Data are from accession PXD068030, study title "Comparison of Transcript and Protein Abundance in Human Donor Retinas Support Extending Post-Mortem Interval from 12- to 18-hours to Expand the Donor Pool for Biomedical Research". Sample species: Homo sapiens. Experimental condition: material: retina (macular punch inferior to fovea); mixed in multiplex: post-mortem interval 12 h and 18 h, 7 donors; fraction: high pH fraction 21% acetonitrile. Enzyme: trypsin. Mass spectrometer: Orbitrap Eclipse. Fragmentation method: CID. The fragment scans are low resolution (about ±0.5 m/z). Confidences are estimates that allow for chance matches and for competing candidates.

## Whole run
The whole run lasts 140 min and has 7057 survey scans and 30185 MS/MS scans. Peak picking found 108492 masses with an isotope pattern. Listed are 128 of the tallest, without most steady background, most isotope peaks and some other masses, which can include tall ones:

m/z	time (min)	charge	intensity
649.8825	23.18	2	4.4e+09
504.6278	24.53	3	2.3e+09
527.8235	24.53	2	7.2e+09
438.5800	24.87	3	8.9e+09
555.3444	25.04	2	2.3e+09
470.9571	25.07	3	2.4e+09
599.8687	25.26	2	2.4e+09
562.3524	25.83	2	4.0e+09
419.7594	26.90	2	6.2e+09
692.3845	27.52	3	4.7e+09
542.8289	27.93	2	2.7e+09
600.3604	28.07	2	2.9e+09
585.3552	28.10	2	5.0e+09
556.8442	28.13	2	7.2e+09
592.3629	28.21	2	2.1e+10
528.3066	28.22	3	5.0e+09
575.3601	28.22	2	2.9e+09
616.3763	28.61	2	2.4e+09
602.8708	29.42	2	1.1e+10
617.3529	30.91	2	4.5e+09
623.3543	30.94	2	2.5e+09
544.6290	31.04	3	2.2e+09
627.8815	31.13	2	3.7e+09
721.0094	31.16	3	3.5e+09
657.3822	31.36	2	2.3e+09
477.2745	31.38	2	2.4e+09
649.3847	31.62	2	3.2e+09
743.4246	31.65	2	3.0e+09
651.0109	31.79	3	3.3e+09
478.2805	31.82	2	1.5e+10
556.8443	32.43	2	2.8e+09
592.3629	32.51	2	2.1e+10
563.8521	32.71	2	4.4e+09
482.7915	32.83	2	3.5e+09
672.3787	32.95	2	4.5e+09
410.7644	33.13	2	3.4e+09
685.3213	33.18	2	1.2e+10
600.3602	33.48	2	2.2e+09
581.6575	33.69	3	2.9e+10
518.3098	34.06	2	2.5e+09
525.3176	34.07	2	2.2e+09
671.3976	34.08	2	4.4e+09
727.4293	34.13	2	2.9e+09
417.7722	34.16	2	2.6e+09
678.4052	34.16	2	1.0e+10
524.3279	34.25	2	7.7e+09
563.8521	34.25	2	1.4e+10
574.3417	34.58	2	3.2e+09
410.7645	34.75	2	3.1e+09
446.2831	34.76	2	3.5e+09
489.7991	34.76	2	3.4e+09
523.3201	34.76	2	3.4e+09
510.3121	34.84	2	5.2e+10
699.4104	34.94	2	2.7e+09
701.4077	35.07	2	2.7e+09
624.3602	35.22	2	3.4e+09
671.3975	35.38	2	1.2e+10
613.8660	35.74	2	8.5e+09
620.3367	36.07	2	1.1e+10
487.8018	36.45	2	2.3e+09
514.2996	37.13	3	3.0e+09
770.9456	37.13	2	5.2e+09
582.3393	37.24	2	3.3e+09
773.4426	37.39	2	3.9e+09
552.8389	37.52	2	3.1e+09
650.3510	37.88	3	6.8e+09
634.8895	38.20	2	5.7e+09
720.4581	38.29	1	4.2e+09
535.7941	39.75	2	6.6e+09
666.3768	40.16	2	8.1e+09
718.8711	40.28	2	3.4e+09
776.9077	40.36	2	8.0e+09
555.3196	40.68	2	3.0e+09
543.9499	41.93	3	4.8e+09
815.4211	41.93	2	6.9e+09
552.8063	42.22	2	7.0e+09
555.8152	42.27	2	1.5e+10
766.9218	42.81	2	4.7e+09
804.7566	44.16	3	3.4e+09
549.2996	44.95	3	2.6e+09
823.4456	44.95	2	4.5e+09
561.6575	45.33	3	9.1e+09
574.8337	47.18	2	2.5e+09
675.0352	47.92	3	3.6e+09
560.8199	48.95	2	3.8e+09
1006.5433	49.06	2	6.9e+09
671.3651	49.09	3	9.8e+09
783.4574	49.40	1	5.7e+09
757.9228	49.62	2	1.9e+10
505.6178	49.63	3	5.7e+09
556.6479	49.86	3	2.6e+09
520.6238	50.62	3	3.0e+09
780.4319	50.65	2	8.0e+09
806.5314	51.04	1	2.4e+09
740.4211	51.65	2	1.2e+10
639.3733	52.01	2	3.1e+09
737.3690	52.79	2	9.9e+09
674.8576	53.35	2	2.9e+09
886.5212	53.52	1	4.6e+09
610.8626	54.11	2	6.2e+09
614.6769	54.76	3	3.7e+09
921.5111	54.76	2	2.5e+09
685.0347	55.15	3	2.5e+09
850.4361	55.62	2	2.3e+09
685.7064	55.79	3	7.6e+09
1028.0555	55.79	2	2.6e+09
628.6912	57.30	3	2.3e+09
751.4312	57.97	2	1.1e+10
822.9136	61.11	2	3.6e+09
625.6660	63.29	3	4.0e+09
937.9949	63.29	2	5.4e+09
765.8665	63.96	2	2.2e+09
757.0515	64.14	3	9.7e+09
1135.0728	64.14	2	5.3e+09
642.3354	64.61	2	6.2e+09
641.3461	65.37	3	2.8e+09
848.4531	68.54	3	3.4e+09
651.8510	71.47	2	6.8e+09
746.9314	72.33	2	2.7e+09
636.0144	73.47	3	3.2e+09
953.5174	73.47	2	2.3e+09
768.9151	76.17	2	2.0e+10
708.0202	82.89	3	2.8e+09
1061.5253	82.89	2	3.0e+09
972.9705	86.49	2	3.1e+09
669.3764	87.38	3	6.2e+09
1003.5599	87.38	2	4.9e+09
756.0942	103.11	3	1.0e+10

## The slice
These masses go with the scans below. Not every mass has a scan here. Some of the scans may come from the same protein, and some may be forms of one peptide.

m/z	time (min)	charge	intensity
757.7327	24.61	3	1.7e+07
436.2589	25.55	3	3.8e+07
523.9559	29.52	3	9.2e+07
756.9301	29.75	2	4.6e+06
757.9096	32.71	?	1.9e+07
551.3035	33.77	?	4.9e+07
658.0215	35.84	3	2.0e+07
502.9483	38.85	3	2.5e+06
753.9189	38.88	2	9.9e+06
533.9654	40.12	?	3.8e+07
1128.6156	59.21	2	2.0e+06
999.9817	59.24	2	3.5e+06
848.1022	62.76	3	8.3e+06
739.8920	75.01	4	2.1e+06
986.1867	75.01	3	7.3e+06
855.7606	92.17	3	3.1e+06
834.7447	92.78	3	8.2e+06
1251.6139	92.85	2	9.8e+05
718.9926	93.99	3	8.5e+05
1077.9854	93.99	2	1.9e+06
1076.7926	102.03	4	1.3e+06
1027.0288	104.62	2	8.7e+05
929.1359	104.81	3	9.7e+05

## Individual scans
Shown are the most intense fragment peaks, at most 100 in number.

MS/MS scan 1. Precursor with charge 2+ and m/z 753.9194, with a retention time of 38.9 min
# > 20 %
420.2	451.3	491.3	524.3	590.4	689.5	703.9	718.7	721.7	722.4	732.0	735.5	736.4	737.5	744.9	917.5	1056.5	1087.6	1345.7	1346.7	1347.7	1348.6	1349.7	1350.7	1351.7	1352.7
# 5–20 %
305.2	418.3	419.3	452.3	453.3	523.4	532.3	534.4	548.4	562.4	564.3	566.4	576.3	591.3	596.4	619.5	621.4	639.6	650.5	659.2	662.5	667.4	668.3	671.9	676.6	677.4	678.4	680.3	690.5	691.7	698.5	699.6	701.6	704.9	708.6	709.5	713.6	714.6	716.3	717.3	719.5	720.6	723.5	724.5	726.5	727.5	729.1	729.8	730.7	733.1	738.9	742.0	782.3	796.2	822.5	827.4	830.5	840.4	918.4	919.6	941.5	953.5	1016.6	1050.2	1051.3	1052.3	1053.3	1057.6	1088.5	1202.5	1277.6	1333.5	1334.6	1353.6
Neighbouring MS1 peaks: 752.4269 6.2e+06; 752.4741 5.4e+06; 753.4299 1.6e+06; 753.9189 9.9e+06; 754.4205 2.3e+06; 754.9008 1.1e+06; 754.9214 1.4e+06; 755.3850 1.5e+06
Likeliest peptide: (+304.21)-DAVSYTDK(+304.21)
ID confidence: very strong, 99%
Not ruled out: nothing close
Annotation: b7 (1056.5); y1 (451.3); y5 (917.5); b1 (420.2); y7 (1087.6); b3 (590.4); p-H2O++ (744.9); b2 (491.3); y3 (667.4); y6 (1016.6); b7 isotope (1057.6); b5 (840.4); y2 (566.4); b4 (677.4); y1 isotope (452.3); y4 (830.5); y7 isotope (1088.5); b5-H2O (822.5); y5 isotope (918.4); a3 (562.4); b6 (941.5); y3-NH3 (650.5); b3 isotope (591.3); b4 isotope (678.4); y2-H2O (548.4); y3 isotope (668.3)

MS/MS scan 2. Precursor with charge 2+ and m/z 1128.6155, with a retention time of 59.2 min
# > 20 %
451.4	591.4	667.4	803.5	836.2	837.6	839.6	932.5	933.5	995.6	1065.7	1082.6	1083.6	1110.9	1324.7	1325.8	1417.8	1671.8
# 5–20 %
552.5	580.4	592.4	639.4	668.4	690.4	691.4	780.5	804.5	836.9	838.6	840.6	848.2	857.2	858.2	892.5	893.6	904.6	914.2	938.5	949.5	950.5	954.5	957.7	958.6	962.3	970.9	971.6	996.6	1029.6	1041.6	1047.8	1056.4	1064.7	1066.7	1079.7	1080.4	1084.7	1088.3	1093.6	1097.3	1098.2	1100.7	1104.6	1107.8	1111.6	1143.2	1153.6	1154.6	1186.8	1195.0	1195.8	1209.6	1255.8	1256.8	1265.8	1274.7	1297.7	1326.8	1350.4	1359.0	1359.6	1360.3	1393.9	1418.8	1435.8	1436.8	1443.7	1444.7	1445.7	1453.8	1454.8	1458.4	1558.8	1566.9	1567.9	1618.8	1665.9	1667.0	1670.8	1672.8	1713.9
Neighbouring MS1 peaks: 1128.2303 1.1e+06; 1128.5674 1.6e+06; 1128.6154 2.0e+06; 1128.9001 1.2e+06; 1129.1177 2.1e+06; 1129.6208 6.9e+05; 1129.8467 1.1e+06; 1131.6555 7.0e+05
Likeliest peptide: (+304.21)-GGGDVLEPVSSDSLSTK(+304.21)
ID confidence: very strong, 99%
Not ruled out: nothing close
Annotation: b7 (932.5); y10 (1324.7); y10 isotope (1325.8); b7 isotope (933.5); y5 (839.6); b4 (591.4); b6 (803.5); b12 (1417.8); y1 (451.4); y3 (639.4); b5 (690.4); b12 isotope (1418.8); y5 isotope (840.6); y11 (1453.8); y13 isotope (1667.0); y13 (1665.9); b6 isotope (804.5); y11 isotope (1454.8); a11 (1274.7); y7 (1041.6); y12 (1566.9); y2 (552.5); y6 (954.5); a7 (904.6); y12 isotope (1567.9); y11-H2O (1435.8); b4 isotope (592.4); b8 (1029.6); b5 isotope (691.4)

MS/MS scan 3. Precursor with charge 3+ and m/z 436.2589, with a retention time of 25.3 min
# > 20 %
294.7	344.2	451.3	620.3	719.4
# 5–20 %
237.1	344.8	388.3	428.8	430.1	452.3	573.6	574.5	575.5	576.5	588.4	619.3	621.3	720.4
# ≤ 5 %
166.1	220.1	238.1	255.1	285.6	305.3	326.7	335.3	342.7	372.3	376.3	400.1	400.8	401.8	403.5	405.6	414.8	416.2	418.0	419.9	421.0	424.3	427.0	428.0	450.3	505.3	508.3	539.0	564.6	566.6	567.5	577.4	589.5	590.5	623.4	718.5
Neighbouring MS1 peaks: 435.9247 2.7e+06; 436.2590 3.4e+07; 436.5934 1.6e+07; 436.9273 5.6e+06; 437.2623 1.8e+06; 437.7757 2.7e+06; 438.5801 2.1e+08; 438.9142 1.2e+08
Likeliest peptide: none found

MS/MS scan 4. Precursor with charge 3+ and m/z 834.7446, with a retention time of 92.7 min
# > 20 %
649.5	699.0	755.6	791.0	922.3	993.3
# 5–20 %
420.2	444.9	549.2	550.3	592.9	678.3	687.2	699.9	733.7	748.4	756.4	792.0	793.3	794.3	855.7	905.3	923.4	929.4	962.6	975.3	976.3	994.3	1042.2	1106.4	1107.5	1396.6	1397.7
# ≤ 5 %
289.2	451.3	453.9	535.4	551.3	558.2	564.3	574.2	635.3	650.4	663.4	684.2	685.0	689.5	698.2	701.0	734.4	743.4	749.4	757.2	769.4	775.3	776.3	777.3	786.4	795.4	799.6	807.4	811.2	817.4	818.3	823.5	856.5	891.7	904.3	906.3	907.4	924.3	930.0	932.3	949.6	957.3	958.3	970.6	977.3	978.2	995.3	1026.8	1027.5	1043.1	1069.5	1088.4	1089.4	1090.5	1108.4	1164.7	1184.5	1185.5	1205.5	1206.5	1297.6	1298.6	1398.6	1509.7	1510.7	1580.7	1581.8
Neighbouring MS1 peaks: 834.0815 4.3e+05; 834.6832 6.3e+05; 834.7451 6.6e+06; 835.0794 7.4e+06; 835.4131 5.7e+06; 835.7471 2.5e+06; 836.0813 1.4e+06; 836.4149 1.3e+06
Likeliest peptide: (+304.21)-C(+57.02)VALSAYDLVLAEDEEMNR
ID confidence: very strong, 99%
Not ruled out: nothing close
Annotation: b10++ (699.0); b11++ (755.6); b12++ (791.0); b9++ (649.5); y8 (993.3); y7 (922.3); y6 (793.3); b17++ (1107.5); y9 (1106.4); b8++ (592.9); y8 isotope (994.3); y7 isotope (923.4); b10 (1396.6); y4 (549.2); b16++ (1042.2); b4 (748.4); y3 (420.2); y8-NH3 (976.3); y7-NH3 (905.3); b10 isotope (1397.7); y8-H2O (975.3); y5 (678.3); y6 isotope (794.3); y7-H2O (904.3); b5-H2O (817.4); y2 (289.2); b11 (1509.7); y8-NH3 isotope (977.3); y9-NH3 (1089.4); b3 (635.3); b2 (564.3); b9 (1297.6); b8 (1184.5); y9-H2O (1088.4); y6-H2O (775.3); b11 isotope (1510.7); y10 (1205.5); b4 isotope (749.4); b8 isotope (1185.5); b18++ (1164.7); a5 (807.4); y9-NH3 isotope (1090.5); b5-H2O isotope (818.3); b9 isotope (1298.6); y10 isotope (1206.5)

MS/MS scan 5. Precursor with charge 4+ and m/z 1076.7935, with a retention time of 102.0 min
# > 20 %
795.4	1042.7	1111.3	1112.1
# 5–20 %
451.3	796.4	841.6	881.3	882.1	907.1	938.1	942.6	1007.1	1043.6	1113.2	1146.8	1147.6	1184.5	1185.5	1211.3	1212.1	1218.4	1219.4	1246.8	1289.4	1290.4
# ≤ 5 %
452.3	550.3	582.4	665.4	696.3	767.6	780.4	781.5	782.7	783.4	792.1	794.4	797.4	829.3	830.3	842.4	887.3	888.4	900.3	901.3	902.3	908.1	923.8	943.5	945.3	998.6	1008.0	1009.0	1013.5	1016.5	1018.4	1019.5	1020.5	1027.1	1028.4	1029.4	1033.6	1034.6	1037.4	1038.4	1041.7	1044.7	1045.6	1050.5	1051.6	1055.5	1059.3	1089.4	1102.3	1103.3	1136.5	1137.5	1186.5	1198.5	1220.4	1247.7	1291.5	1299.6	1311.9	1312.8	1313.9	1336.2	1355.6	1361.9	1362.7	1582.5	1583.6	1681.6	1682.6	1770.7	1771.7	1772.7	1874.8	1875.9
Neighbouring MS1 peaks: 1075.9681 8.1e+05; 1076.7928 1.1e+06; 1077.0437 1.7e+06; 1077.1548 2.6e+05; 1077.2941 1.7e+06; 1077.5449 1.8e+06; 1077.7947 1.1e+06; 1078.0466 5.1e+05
Likeliest peptide: (+304.21)-NYNVPYEPDSVVMAEAPPGVETDLIDVGFTDDVK(+304.21)
ID confidence: very strong, 99%
Not ruled out: nothing close
Annotation: y18++ (1111.3); b16++ (1042.7); b4 (795.4); y19++ (1146.8); b15++ (1007.1); b4 isotope (796.4); y8 or b7 (1184.5); b14++ (942.6); b12++ (841.6); y20++ (1211.3); y5 (881.3); y1 (451.3); y21++ (1246.8); y23++ (1361.9); y4 (780.4); y6 (1028.4); b11 (1582.5); b11 isotope (1583.6); b6 (1055.5); y1 isotope (452.3); y6 isotope (1029.4)

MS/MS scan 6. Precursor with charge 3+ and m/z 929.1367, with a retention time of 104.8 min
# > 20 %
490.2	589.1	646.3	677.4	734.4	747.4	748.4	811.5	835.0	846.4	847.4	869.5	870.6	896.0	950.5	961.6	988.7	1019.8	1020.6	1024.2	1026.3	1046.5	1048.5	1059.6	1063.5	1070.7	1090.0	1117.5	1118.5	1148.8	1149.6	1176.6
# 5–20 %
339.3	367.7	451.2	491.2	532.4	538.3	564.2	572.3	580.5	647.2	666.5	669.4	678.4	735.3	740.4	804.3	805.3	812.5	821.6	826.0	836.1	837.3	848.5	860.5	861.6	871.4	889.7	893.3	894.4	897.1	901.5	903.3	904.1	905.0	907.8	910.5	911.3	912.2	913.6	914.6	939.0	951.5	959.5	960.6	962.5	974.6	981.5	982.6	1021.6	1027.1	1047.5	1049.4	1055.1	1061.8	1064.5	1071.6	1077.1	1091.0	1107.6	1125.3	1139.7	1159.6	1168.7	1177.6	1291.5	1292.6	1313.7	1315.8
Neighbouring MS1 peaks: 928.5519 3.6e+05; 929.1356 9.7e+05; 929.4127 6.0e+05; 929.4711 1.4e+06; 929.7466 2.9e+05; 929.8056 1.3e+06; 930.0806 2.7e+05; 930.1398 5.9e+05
Likeliest peptide: (+304.21)-QAADM(+15.99)ILLDDN(+0.98)FASIVTGVEEGR
ID confidence: weak, 45%
Not ruled out: (+304.21)-Q(+0.98)AADM(+15.99)ILLDDNFASIVTGVEEGR, weak, 40%
The doubt is over which residue is modified.
Annotation, taking the likeliest candidate: b19++ (1148.8); b13++ (870.6); b12++ (835.0); y8 (846.4); y7 (747.4); y4 (490.2); y10 (1046.5); b8 (1176.6); b15-H2O++ (961.6); y11 (1117.5); y6 (646.3); b17++ (1070.7); y7 isotope (748.4); y5 or b8++ (589.1); b7 (1063.5); y11 isotope (1118.5); y19++ (1048.5); y8 isotope (847.4); b6 (950.5); b8 isotope (1177.6); y9 (959.5); y10 isotope (1047.5); b9 (1291.5); b7 isotope (1064.5); y6 isotope (647.2); y4 isotope (491.2); b9 isotope (1292.6); y9 isotope (960.6); b8-NH3 (1159.6); b6 isotope (951.5); b19-H2O++ (1139.7)

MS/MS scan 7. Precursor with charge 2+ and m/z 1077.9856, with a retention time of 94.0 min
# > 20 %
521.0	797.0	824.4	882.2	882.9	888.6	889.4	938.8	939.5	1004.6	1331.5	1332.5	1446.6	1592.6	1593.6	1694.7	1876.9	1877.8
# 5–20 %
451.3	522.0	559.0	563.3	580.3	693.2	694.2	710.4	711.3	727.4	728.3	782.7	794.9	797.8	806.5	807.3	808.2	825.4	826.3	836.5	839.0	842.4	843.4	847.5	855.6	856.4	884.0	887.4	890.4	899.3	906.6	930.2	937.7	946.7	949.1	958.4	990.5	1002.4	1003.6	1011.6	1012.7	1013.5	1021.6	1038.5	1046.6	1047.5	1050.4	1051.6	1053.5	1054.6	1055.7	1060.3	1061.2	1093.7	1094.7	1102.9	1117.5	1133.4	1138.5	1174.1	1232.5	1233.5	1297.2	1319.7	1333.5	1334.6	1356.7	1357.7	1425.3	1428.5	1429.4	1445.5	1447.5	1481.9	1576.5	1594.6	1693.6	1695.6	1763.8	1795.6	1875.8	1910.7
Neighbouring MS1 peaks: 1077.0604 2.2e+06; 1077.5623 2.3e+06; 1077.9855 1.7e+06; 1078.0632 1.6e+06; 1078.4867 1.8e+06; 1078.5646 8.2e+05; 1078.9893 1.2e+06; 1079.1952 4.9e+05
Likeliest peptide: (+304.21)-GFAFDC(+57.02)DDVNFTTDNL
ID confidence: strong, 90%
Not ruled out: nothing close
Annotation: b9 (1331.5); b11 (1592.6); y7 or b5-H2O (824.4); b10 (1445.5); y5 (563.3); b4 (727.4); b3 (580.3); b12 (1693.6); y9 (1038.5); b7 (1117.5); y6 (710.4); b5 (842.4); b6 (1002.4); y6-NH3 (693.2); b8 (1232.5)

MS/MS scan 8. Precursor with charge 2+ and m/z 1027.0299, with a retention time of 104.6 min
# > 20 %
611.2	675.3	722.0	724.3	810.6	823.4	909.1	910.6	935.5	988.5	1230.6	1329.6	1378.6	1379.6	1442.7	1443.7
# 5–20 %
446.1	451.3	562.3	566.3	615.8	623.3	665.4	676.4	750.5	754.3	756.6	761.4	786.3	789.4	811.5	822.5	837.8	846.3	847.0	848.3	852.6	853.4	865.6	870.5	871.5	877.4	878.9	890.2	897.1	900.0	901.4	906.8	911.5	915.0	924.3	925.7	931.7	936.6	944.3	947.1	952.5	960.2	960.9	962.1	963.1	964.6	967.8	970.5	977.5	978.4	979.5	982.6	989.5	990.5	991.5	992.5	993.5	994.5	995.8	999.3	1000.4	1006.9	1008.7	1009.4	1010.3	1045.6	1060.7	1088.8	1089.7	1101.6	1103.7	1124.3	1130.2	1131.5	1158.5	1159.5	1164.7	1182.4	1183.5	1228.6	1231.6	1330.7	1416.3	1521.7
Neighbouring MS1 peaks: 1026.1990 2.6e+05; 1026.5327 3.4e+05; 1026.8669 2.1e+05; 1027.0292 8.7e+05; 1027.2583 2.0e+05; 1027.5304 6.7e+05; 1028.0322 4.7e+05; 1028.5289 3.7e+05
Likeliest peptide: (+304.21)-AEGIPVEMVVIGDDSAF
ID confidence: very strong, 99%
Not ruled out: nothing close
Annotation: b11 (1442.7); b4 (675.3); y13 (1378.6); y6 (611.2); b10 (1329.6); b11 isotope (1443.7); y7 (724.3); b9 (1230.6); y13 isotope (1379.6); y8 (823.4); b7 (1000.4); b6 (871.5); b9 isotope (1231.6); b8 (1131.5); b10 isotope (1330.7); b4 isotope (676.4); b3 (562.3); b5-H2O (754.3); y11 (1182.4)

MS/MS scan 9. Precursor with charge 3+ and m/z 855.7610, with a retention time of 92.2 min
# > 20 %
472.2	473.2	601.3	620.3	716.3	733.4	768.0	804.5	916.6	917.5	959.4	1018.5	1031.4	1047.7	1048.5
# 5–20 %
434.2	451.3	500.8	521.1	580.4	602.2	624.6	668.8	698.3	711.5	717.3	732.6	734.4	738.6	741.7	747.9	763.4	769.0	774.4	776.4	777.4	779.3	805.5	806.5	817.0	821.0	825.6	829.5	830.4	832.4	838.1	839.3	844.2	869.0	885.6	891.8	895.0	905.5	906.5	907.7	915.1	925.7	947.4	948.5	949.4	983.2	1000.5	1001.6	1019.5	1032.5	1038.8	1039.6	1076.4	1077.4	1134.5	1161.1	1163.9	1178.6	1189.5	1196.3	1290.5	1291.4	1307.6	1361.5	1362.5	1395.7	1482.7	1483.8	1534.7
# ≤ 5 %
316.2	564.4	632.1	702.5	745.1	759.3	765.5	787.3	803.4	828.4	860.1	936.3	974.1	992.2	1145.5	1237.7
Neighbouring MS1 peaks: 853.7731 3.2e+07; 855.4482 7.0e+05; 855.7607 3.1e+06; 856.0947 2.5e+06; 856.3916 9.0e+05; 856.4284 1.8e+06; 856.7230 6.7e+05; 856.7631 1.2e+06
Likeliest peptide: (+304.21)-ESVIATLC(+57.02)ENLDSLDEPEAR
ID confidence: very strong, 99%
Not ruled out: nothing close
Annotation: y4 (472.2); b14-H2O++ or y8 (916.6); b11++ (768.0); y6 (716.3); b16++ (1047.7); b7 (1018.5); b5 (804.5); b4 (733.4); y5 (601.3); b3 (620.3); y4 isotope (473.2); y9 (1031.4); b6 (905.5); b5 isotope (805.5); b12++ (825.6); y6 isotope (717.3); b7 isotope (1019.5); b13++ (869.0); y6-H2O (698.3); y7 (829.5); y9 isotope (1032.5); b14++ (925.7); b15++ (983.2); b8 (1178.6); b7-H2O (1000.5); b4 isotope (734.4); b9 (1307.6); y5 isotope (602.2); b6 isotope (906.5); b10++ (711.5); y13++ (774.4); b1 (434.2); b11 (1534.7); y7 isotope (830.4)

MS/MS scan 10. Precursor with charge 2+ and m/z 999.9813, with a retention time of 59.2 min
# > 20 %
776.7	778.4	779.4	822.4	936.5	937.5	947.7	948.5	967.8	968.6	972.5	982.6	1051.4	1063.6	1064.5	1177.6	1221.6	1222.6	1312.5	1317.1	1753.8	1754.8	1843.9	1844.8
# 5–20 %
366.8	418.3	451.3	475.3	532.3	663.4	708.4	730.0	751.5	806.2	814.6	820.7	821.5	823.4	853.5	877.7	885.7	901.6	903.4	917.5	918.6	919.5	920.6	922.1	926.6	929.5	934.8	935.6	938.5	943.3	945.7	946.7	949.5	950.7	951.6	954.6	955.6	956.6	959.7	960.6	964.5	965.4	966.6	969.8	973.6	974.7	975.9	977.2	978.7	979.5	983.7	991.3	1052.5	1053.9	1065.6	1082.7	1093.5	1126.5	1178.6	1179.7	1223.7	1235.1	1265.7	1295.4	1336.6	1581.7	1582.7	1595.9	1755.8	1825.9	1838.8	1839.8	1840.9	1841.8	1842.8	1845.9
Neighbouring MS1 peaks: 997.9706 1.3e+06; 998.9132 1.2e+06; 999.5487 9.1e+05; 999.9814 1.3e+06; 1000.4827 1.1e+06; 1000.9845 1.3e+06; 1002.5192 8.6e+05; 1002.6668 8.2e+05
Likeliest peptide: (+304.21)-INMN(+0.98)GIN(+0.98)NSSGMVDAR
ID confidence: strong, 95%
Not ruled out: nothing close
Annotation: b4 (778.4); y12 (1221.6); y9 (936.5); y12 isotope (1222.6); b7 (1063.6); b14 isotope (1754.8); b14 (1753.8); y8 (822.4); y9 isotope (937.5); b4 isotope (779.4); b7 isotope (1064.5); b8 (1177.6); y10 (1051.4); y15 (1581.7); y10 isotope (1052.5); b8 isotope (1178.6); y8 isotope (823.4); y15 isotope (1582.7); a6 (920.6); b1 (418.3); y13 (1336.6); b3 (663.4); b2 (532.3)

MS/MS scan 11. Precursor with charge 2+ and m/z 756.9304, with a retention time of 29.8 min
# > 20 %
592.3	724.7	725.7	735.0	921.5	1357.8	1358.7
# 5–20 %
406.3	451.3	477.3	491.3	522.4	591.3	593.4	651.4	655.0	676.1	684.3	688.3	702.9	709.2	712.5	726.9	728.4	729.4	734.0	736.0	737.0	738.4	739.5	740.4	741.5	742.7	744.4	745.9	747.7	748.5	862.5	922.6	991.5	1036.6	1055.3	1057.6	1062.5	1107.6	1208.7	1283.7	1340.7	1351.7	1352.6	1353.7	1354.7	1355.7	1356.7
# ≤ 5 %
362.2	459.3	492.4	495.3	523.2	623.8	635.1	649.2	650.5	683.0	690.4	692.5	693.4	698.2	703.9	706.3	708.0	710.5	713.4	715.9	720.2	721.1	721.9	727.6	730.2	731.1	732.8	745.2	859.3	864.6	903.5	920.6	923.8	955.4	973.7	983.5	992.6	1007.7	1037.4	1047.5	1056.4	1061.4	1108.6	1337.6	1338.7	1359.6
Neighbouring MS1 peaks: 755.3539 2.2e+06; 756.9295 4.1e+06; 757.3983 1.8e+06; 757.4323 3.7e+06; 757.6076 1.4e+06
Likeliest peptide: (+304.21)-TAN(+0.98)GNVEAK(+304.21)
ID confidence: very strong, 98%
Not ruled out: nothing close
Annotation: y6 (921.5); b3 (592.3); y2 (522.4); y7 (1036.6); y8 (1107.6); p-H2O++ (747.7); b7 (991.5); y1 (451.3); y6 isotope (922.6); y3 (651.4); b8 (1062.5); b3 isotope (593.4); b6 (862.5); b2 (477.3); b1 (406.3); b7 isotope (992.6); y8 isotope (1108.6); y6-H2O (903.5); y5 (864.6); y2 isotope (523.2); y7 isotope (1037.4); b2-H2O (459.3)

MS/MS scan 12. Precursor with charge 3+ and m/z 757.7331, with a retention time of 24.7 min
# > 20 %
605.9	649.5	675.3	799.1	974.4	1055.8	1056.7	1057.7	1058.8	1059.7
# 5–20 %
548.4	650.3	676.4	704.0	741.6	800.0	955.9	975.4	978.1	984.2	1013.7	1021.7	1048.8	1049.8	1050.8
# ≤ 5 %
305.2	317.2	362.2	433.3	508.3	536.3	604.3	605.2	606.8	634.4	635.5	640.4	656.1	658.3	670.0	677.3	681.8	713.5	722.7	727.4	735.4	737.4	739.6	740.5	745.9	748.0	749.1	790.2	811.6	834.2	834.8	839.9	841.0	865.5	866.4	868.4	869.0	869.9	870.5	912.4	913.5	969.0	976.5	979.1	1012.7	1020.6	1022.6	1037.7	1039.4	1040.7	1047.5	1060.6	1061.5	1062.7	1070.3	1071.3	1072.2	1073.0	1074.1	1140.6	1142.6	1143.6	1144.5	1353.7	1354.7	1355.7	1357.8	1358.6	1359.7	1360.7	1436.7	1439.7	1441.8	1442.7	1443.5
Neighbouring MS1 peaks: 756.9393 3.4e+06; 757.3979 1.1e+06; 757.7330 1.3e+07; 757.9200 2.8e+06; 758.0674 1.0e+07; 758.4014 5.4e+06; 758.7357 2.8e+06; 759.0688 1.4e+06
Likeliest peptide: (+304.21)-GSSGGSGAK(+304.21)PSDAASEAAR
ID confidence: very strong, 99%
Not ruled out: nothing close
Annotation: b9++ (649.5); b12++ (799.1); y7 (675.3); y10 (974.4); y7 isotope (676.4); y10 isotope (975.4); b16++ (978.1); y11++ (704.0); b17++ (1013.7); b11++ (741.6); b15++ (913.5); y12++ (739.6); b8 (865.5); y15++ (839.9); y3 (317.2); b6 (737.4); b8 isotope (866.4)

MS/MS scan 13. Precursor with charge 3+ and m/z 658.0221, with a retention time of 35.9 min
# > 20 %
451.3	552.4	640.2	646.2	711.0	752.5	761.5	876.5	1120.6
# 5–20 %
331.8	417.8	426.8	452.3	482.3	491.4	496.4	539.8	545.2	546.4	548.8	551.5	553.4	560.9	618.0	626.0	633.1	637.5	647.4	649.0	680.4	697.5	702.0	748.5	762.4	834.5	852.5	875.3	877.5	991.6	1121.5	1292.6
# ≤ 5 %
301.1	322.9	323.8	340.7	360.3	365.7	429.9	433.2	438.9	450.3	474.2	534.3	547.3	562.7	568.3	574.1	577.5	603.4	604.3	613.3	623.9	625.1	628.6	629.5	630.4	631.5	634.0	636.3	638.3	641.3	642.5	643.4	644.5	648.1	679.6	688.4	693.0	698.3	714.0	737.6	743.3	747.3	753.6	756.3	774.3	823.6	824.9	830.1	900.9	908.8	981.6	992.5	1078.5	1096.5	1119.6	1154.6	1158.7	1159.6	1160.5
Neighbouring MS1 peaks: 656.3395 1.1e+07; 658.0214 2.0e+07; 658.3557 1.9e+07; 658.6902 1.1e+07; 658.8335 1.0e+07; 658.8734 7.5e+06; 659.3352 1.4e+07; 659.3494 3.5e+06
Likeliest peptide: (+304.21)-GALTTQDEN(+0.98)GQTK(+304.21)
ID confidence: very strong, 98%
Not ruled out: nothing close
Annotation: b12++ (761.5); y2 (552.4); y1 (451.3); b12-H2O++ (752.5); b11++ (711.0); b6 (876.5); b8 (1120.6); b8++ (560.9); b3 (546.4); y6++ (491.4); y5++ (426.8); y5 (852.5); y7++ (548.8); y2 isotope (553.4); b11-H2O++ (702.0); b5 (748.5); y3 (680.4); y7-H2O++ (539.8); b7 (991.6); b10 (1292.6); y1 isotope (452.3); b8 isotope (1121.5); b6 isotope (877.5); y5-H2O (834.5); b2 (433.2); b7 isotope (992.5); y4 (737.6); y7 (1096.5); b3 isotope (547.3); y10++ (714.0); y6 (981.6)

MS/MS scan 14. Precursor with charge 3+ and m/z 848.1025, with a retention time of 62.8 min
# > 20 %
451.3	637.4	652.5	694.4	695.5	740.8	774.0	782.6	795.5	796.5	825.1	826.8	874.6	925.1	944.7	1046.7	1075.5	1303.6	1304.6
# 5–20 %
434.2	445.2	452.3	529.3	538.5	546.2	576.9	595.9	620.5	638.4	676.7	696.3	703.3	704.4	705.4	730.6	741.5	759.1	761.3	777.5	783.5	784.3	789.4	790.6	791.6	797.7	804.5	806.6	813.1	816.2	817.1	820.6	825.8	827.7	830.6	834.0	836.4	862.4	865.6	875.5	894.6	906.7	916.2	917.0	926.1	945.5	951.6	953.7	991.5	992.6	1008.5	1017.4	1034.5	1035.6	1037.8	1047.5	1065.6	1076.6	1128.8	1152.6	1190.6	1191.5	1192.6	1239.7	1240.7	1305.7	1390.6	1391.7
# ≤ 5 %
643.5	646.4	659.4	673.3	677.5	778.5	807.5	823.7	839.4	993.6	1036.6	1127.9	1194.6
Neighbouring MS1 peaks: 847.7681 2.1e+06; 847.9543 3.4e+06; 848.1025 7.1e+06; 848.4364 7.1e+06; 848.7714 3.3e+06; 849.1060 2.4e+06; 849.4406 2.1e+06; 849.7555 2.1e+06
Likeliest peptide: (+304.21)-EPN(+0.98)SENVDISSGGGVTGWK(+304.21)
ID confidence: strong, 85%
Not ruled out: (+304.21)-EPNSEN(+0.98)VDISSGGGVTGWK(+304.21), very weak, 10%
The doubt is over which residue is modified.
Annotation, taking the likeliest candidate: y4 (795.5); y3 (694.4); b16++ (925.1); b15++ (874.6); y1 (451.3); b17-H2O++ (944.7); y2 (637.4); b18++ (1046.7); b9 (1303.6); b9++ (652.5); b9 isotope (1304.6); b7 (1075.5); b14++ (825.1); y3 isotope (695.5); b12-H2O++ (759.1); b1 (434.2); b16-H2O++ (916.2); y2 isotope (638.4); b7 isotope (1076.6); b8 (1190.6); y1 isotope (452.3); b15-H2O++ (865.6); b11-H2O++ (730.6); y10++ (620.5); b10 (1390.6); y8 (1065.6); y10 (1239.7); b17++ (953.7); y7 (1008.5); b8 isotope (1191.5); b5 (862.4); y7-NH3 (991.5); y4-H2O (777.5); y6 (951.6); y5 (894.6); y9++ (576.9); y9 (1152.6); b10 isotope (1391.7); y10 isotope (1240.7); b3 (646.4)

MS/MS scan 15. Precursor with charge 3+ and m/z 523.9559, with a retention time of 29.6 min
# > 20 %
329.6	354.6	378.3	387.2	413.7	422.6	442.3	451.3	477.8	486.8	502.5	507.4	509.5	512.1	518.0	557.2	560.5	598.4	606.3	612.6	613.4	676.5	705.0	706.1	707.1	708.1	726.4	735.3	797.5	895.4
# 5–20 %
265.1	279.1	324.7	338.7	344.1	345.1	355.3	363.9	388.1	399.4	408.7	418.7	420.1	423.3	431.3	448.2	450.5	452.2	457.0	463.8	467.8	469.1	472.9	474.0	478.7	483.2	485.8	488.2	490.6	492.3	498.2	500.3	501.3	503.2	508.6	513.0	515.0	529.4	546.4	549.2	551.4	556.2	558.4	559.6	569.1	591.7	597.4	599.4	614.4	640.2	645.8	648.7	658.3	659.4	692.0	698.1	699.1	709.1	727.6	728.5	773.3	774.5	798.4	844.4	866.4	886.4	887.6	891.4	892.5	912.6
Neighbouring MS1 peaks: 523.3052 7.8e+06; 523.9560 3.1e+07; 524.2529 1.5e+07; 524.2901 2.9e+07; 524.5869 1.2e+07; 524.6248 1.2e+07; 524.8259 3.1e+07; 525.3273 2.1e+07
Likeliest peptide: (+304.21)-DHTN(+0.98)AQFK(+304.21)
ID confidence: very strong, 99%
Not ruled out: nothing close
Annotation: b4++ (387.2); p-H2O+++ (518.0); y2 (598.4); b6++ (486.8); y1 (451.3); y6++ (507.4); y4 (797.5); b5++ (422.6); b2 (557.2); b7++ (560.5); y3 (726.4); b3++ (329.6); b3 (658.3); b5 (844.4); y4 isotope (798.4); y2 isotope (599.4); b4 (773.3); y5++ (457.0); y1 isotope (452.2); y5 (912.6); y4++ (399.4); y3 isotope (727.6); b2 isotope (558.4); b4 isotope (774.5); b2++ (279.1); b3 isotope (659.4); y3++ (363.9); a2 (529.4)

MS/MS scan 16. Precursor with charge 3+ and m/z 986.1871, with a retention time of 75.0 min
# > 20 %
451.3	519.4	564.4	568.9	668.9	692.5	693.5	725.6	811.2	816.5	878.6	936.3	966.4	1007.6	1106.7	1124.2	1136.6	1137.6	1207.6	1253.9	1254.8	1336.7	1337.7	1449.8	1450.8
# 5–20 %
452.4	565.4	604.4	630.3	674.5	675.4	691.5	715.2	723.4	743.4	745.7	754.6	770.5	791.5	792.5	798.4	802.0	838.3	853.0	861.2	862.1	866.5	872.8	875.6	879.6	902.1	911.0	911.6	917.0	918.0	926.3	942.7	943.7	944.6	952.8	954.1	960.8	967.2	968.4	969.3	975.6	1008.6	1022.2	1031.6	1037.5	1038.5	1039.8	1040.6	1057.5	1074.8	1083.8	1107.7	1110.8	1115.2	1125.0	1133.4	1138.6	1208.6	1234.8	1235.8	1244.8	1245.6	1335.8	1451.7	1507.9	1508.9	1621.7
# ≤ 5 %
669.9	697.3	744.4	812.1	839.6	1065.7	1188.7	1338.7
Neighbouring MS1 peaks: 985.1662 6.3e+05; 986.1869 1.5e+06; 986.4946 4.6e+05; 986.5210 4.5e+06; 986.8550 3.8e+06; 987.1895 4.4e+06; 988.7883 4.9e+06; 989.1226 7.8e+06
Likeliest peptide: (+304.21)-MESADQAVAELN(+0.98)GTQVESVQLK(+304.21)
ID confidence: strong, 90%
Not ruled out: nothing close
Annotation: y3 (692.5); b21++ (1253.9); b8 (1136.6); b11 (1449.8); b19-H2O++ (1124.2); y1 (451.3); b10 (1336.7); b10++ or y9++ (668.9); y6 (1007.6); y5 (878.6); y7 (1106.7); b11 isotope (1450.8); b8++ (568.9); y2 (564.4); b11++ (725.6); b9 (1207.6); b6 (966.4); y12++ (811.2); y3 isotope (693.5); b10 isotope (1337.7); b8 isotope (1137.6); y11++ (754.6); b14++ (862.1); b15-H2O++ (917.0); b7 (1037.5); b21-H2O++ (1244.8); b9 isotope (1208.6); y3-NH3 (675.4); b14-H2O++ (853.0); y4 (791.5); y7 isotope (1107.7); y14++ (911.0); y5 isotope (879.6); y11 (1507.9); y8 (1234.8); y6 isotope (1008.6); y13++ (875.6); b16++ (975.6); y9 (1335.8); y8 isotope (1235.8); b18++ (1083.8); b4 (723.4); y1 isotope (452.4); y11 isotope (1508.9); y14-H2O++ (902.1); y3-H2O (674.5); b7 isotope (1038.5); b5 (838.3); b13 (1621.7); y13-H2O++ (866.5); y15++ (960.8); y4 isotope (792.5)

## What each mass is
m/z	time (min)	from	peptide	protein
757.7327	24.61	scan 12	(+304.21)-GSSGGSGAK(+304.21)PSDAASEAAR	EIF4G1
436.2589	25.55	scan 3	unassigned	-
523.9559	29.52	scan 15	(+304.21)-DHTN(+0.98)AQFK(+304.21)	NDUFS3
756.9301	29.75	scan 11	(+304.21)-TAN(+0.98)GNVEAK(+304.21)	MTA2 (or a close relative)
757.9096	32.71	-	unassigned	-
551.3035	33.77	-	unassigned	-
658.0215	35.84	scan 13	(+304.21)-GALTTQDEN(+0.98)GQTK(+304.21)	AKAP8L
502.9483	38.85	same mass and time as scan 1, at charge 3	(+304.21)-DAVSYTDK(+304.21)	VPS13D
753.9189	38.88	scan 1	(+304.21)-DAVSYTDK(+304.21)	VPS13D
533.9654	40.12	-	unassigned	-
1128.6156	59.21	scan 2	(+304.21)-GGGDVLEPVSSDSLSTK(+304.21)	WDR44
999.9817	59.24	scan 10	(+304.21)-INMN(+0.98)GIN(+0.98)NSSGMVDAR	UBE2V2
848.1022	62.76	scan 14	(+304.21)-EPN(+0.98)SENVDISSGGGVTGWK(+304.21) (site uncertain)	RAB10
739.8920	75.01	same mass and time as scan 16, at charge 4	(+304.21)-MESADQAVAELN(+0.98)GTQVESVQLK(+304.21)	NELFE
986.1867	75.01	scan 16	(+304.21)-MESADQAVAELN(+0.98)GTQVESVQLK(+304.21)	NELFE
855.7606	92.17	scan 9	(+304.21)-ESVIATLC(+57.02)ENLDSLDEPEAR	AP1B1
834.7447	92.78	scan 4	(+304.21)-C(+57.02)VALSAYDLVLAEDEEMNR	GNAI2
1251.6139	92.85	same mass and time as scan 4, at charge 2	(+304.21)-C(+57.02)VALSAYDLVLAEDEEMNR	GNAI2
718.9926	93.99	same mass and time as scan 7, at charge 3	(+304.21)-GFAFDC(+57.02)DDVNFTTDNL	ATP1A3
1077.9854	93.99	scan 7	(+304.21)-GFAFDC(+57.02)DDVNFTTDNL	ATP1A3
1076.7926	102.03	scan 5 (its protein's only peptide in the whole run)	(+304.21)-NYNVPYEPDSVVMAEAPPGVETDLIDVGFTDDVK(+304.21)	IST1 (rests on one peptide)
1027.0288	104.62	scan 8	(+304.21)-AEGIPVEMVVIGDDSAF	TKFC
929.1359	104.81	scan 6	(+304.21)-QAADM(+15.99)ILLDDN(+0.98)FASIVTGVEEGR (site uncertain)	ATP1A3 (or a close relative)

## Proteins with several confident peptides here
- Scans 6 and 7: 2 peptides of Sodium/potassium-transporting ATPase subunit alpha-3 (ATP1A3, P13637). These scans cover residues 558-573 and 734-756 of its 1013 residues. 1 of the peptides could also come from a close relative.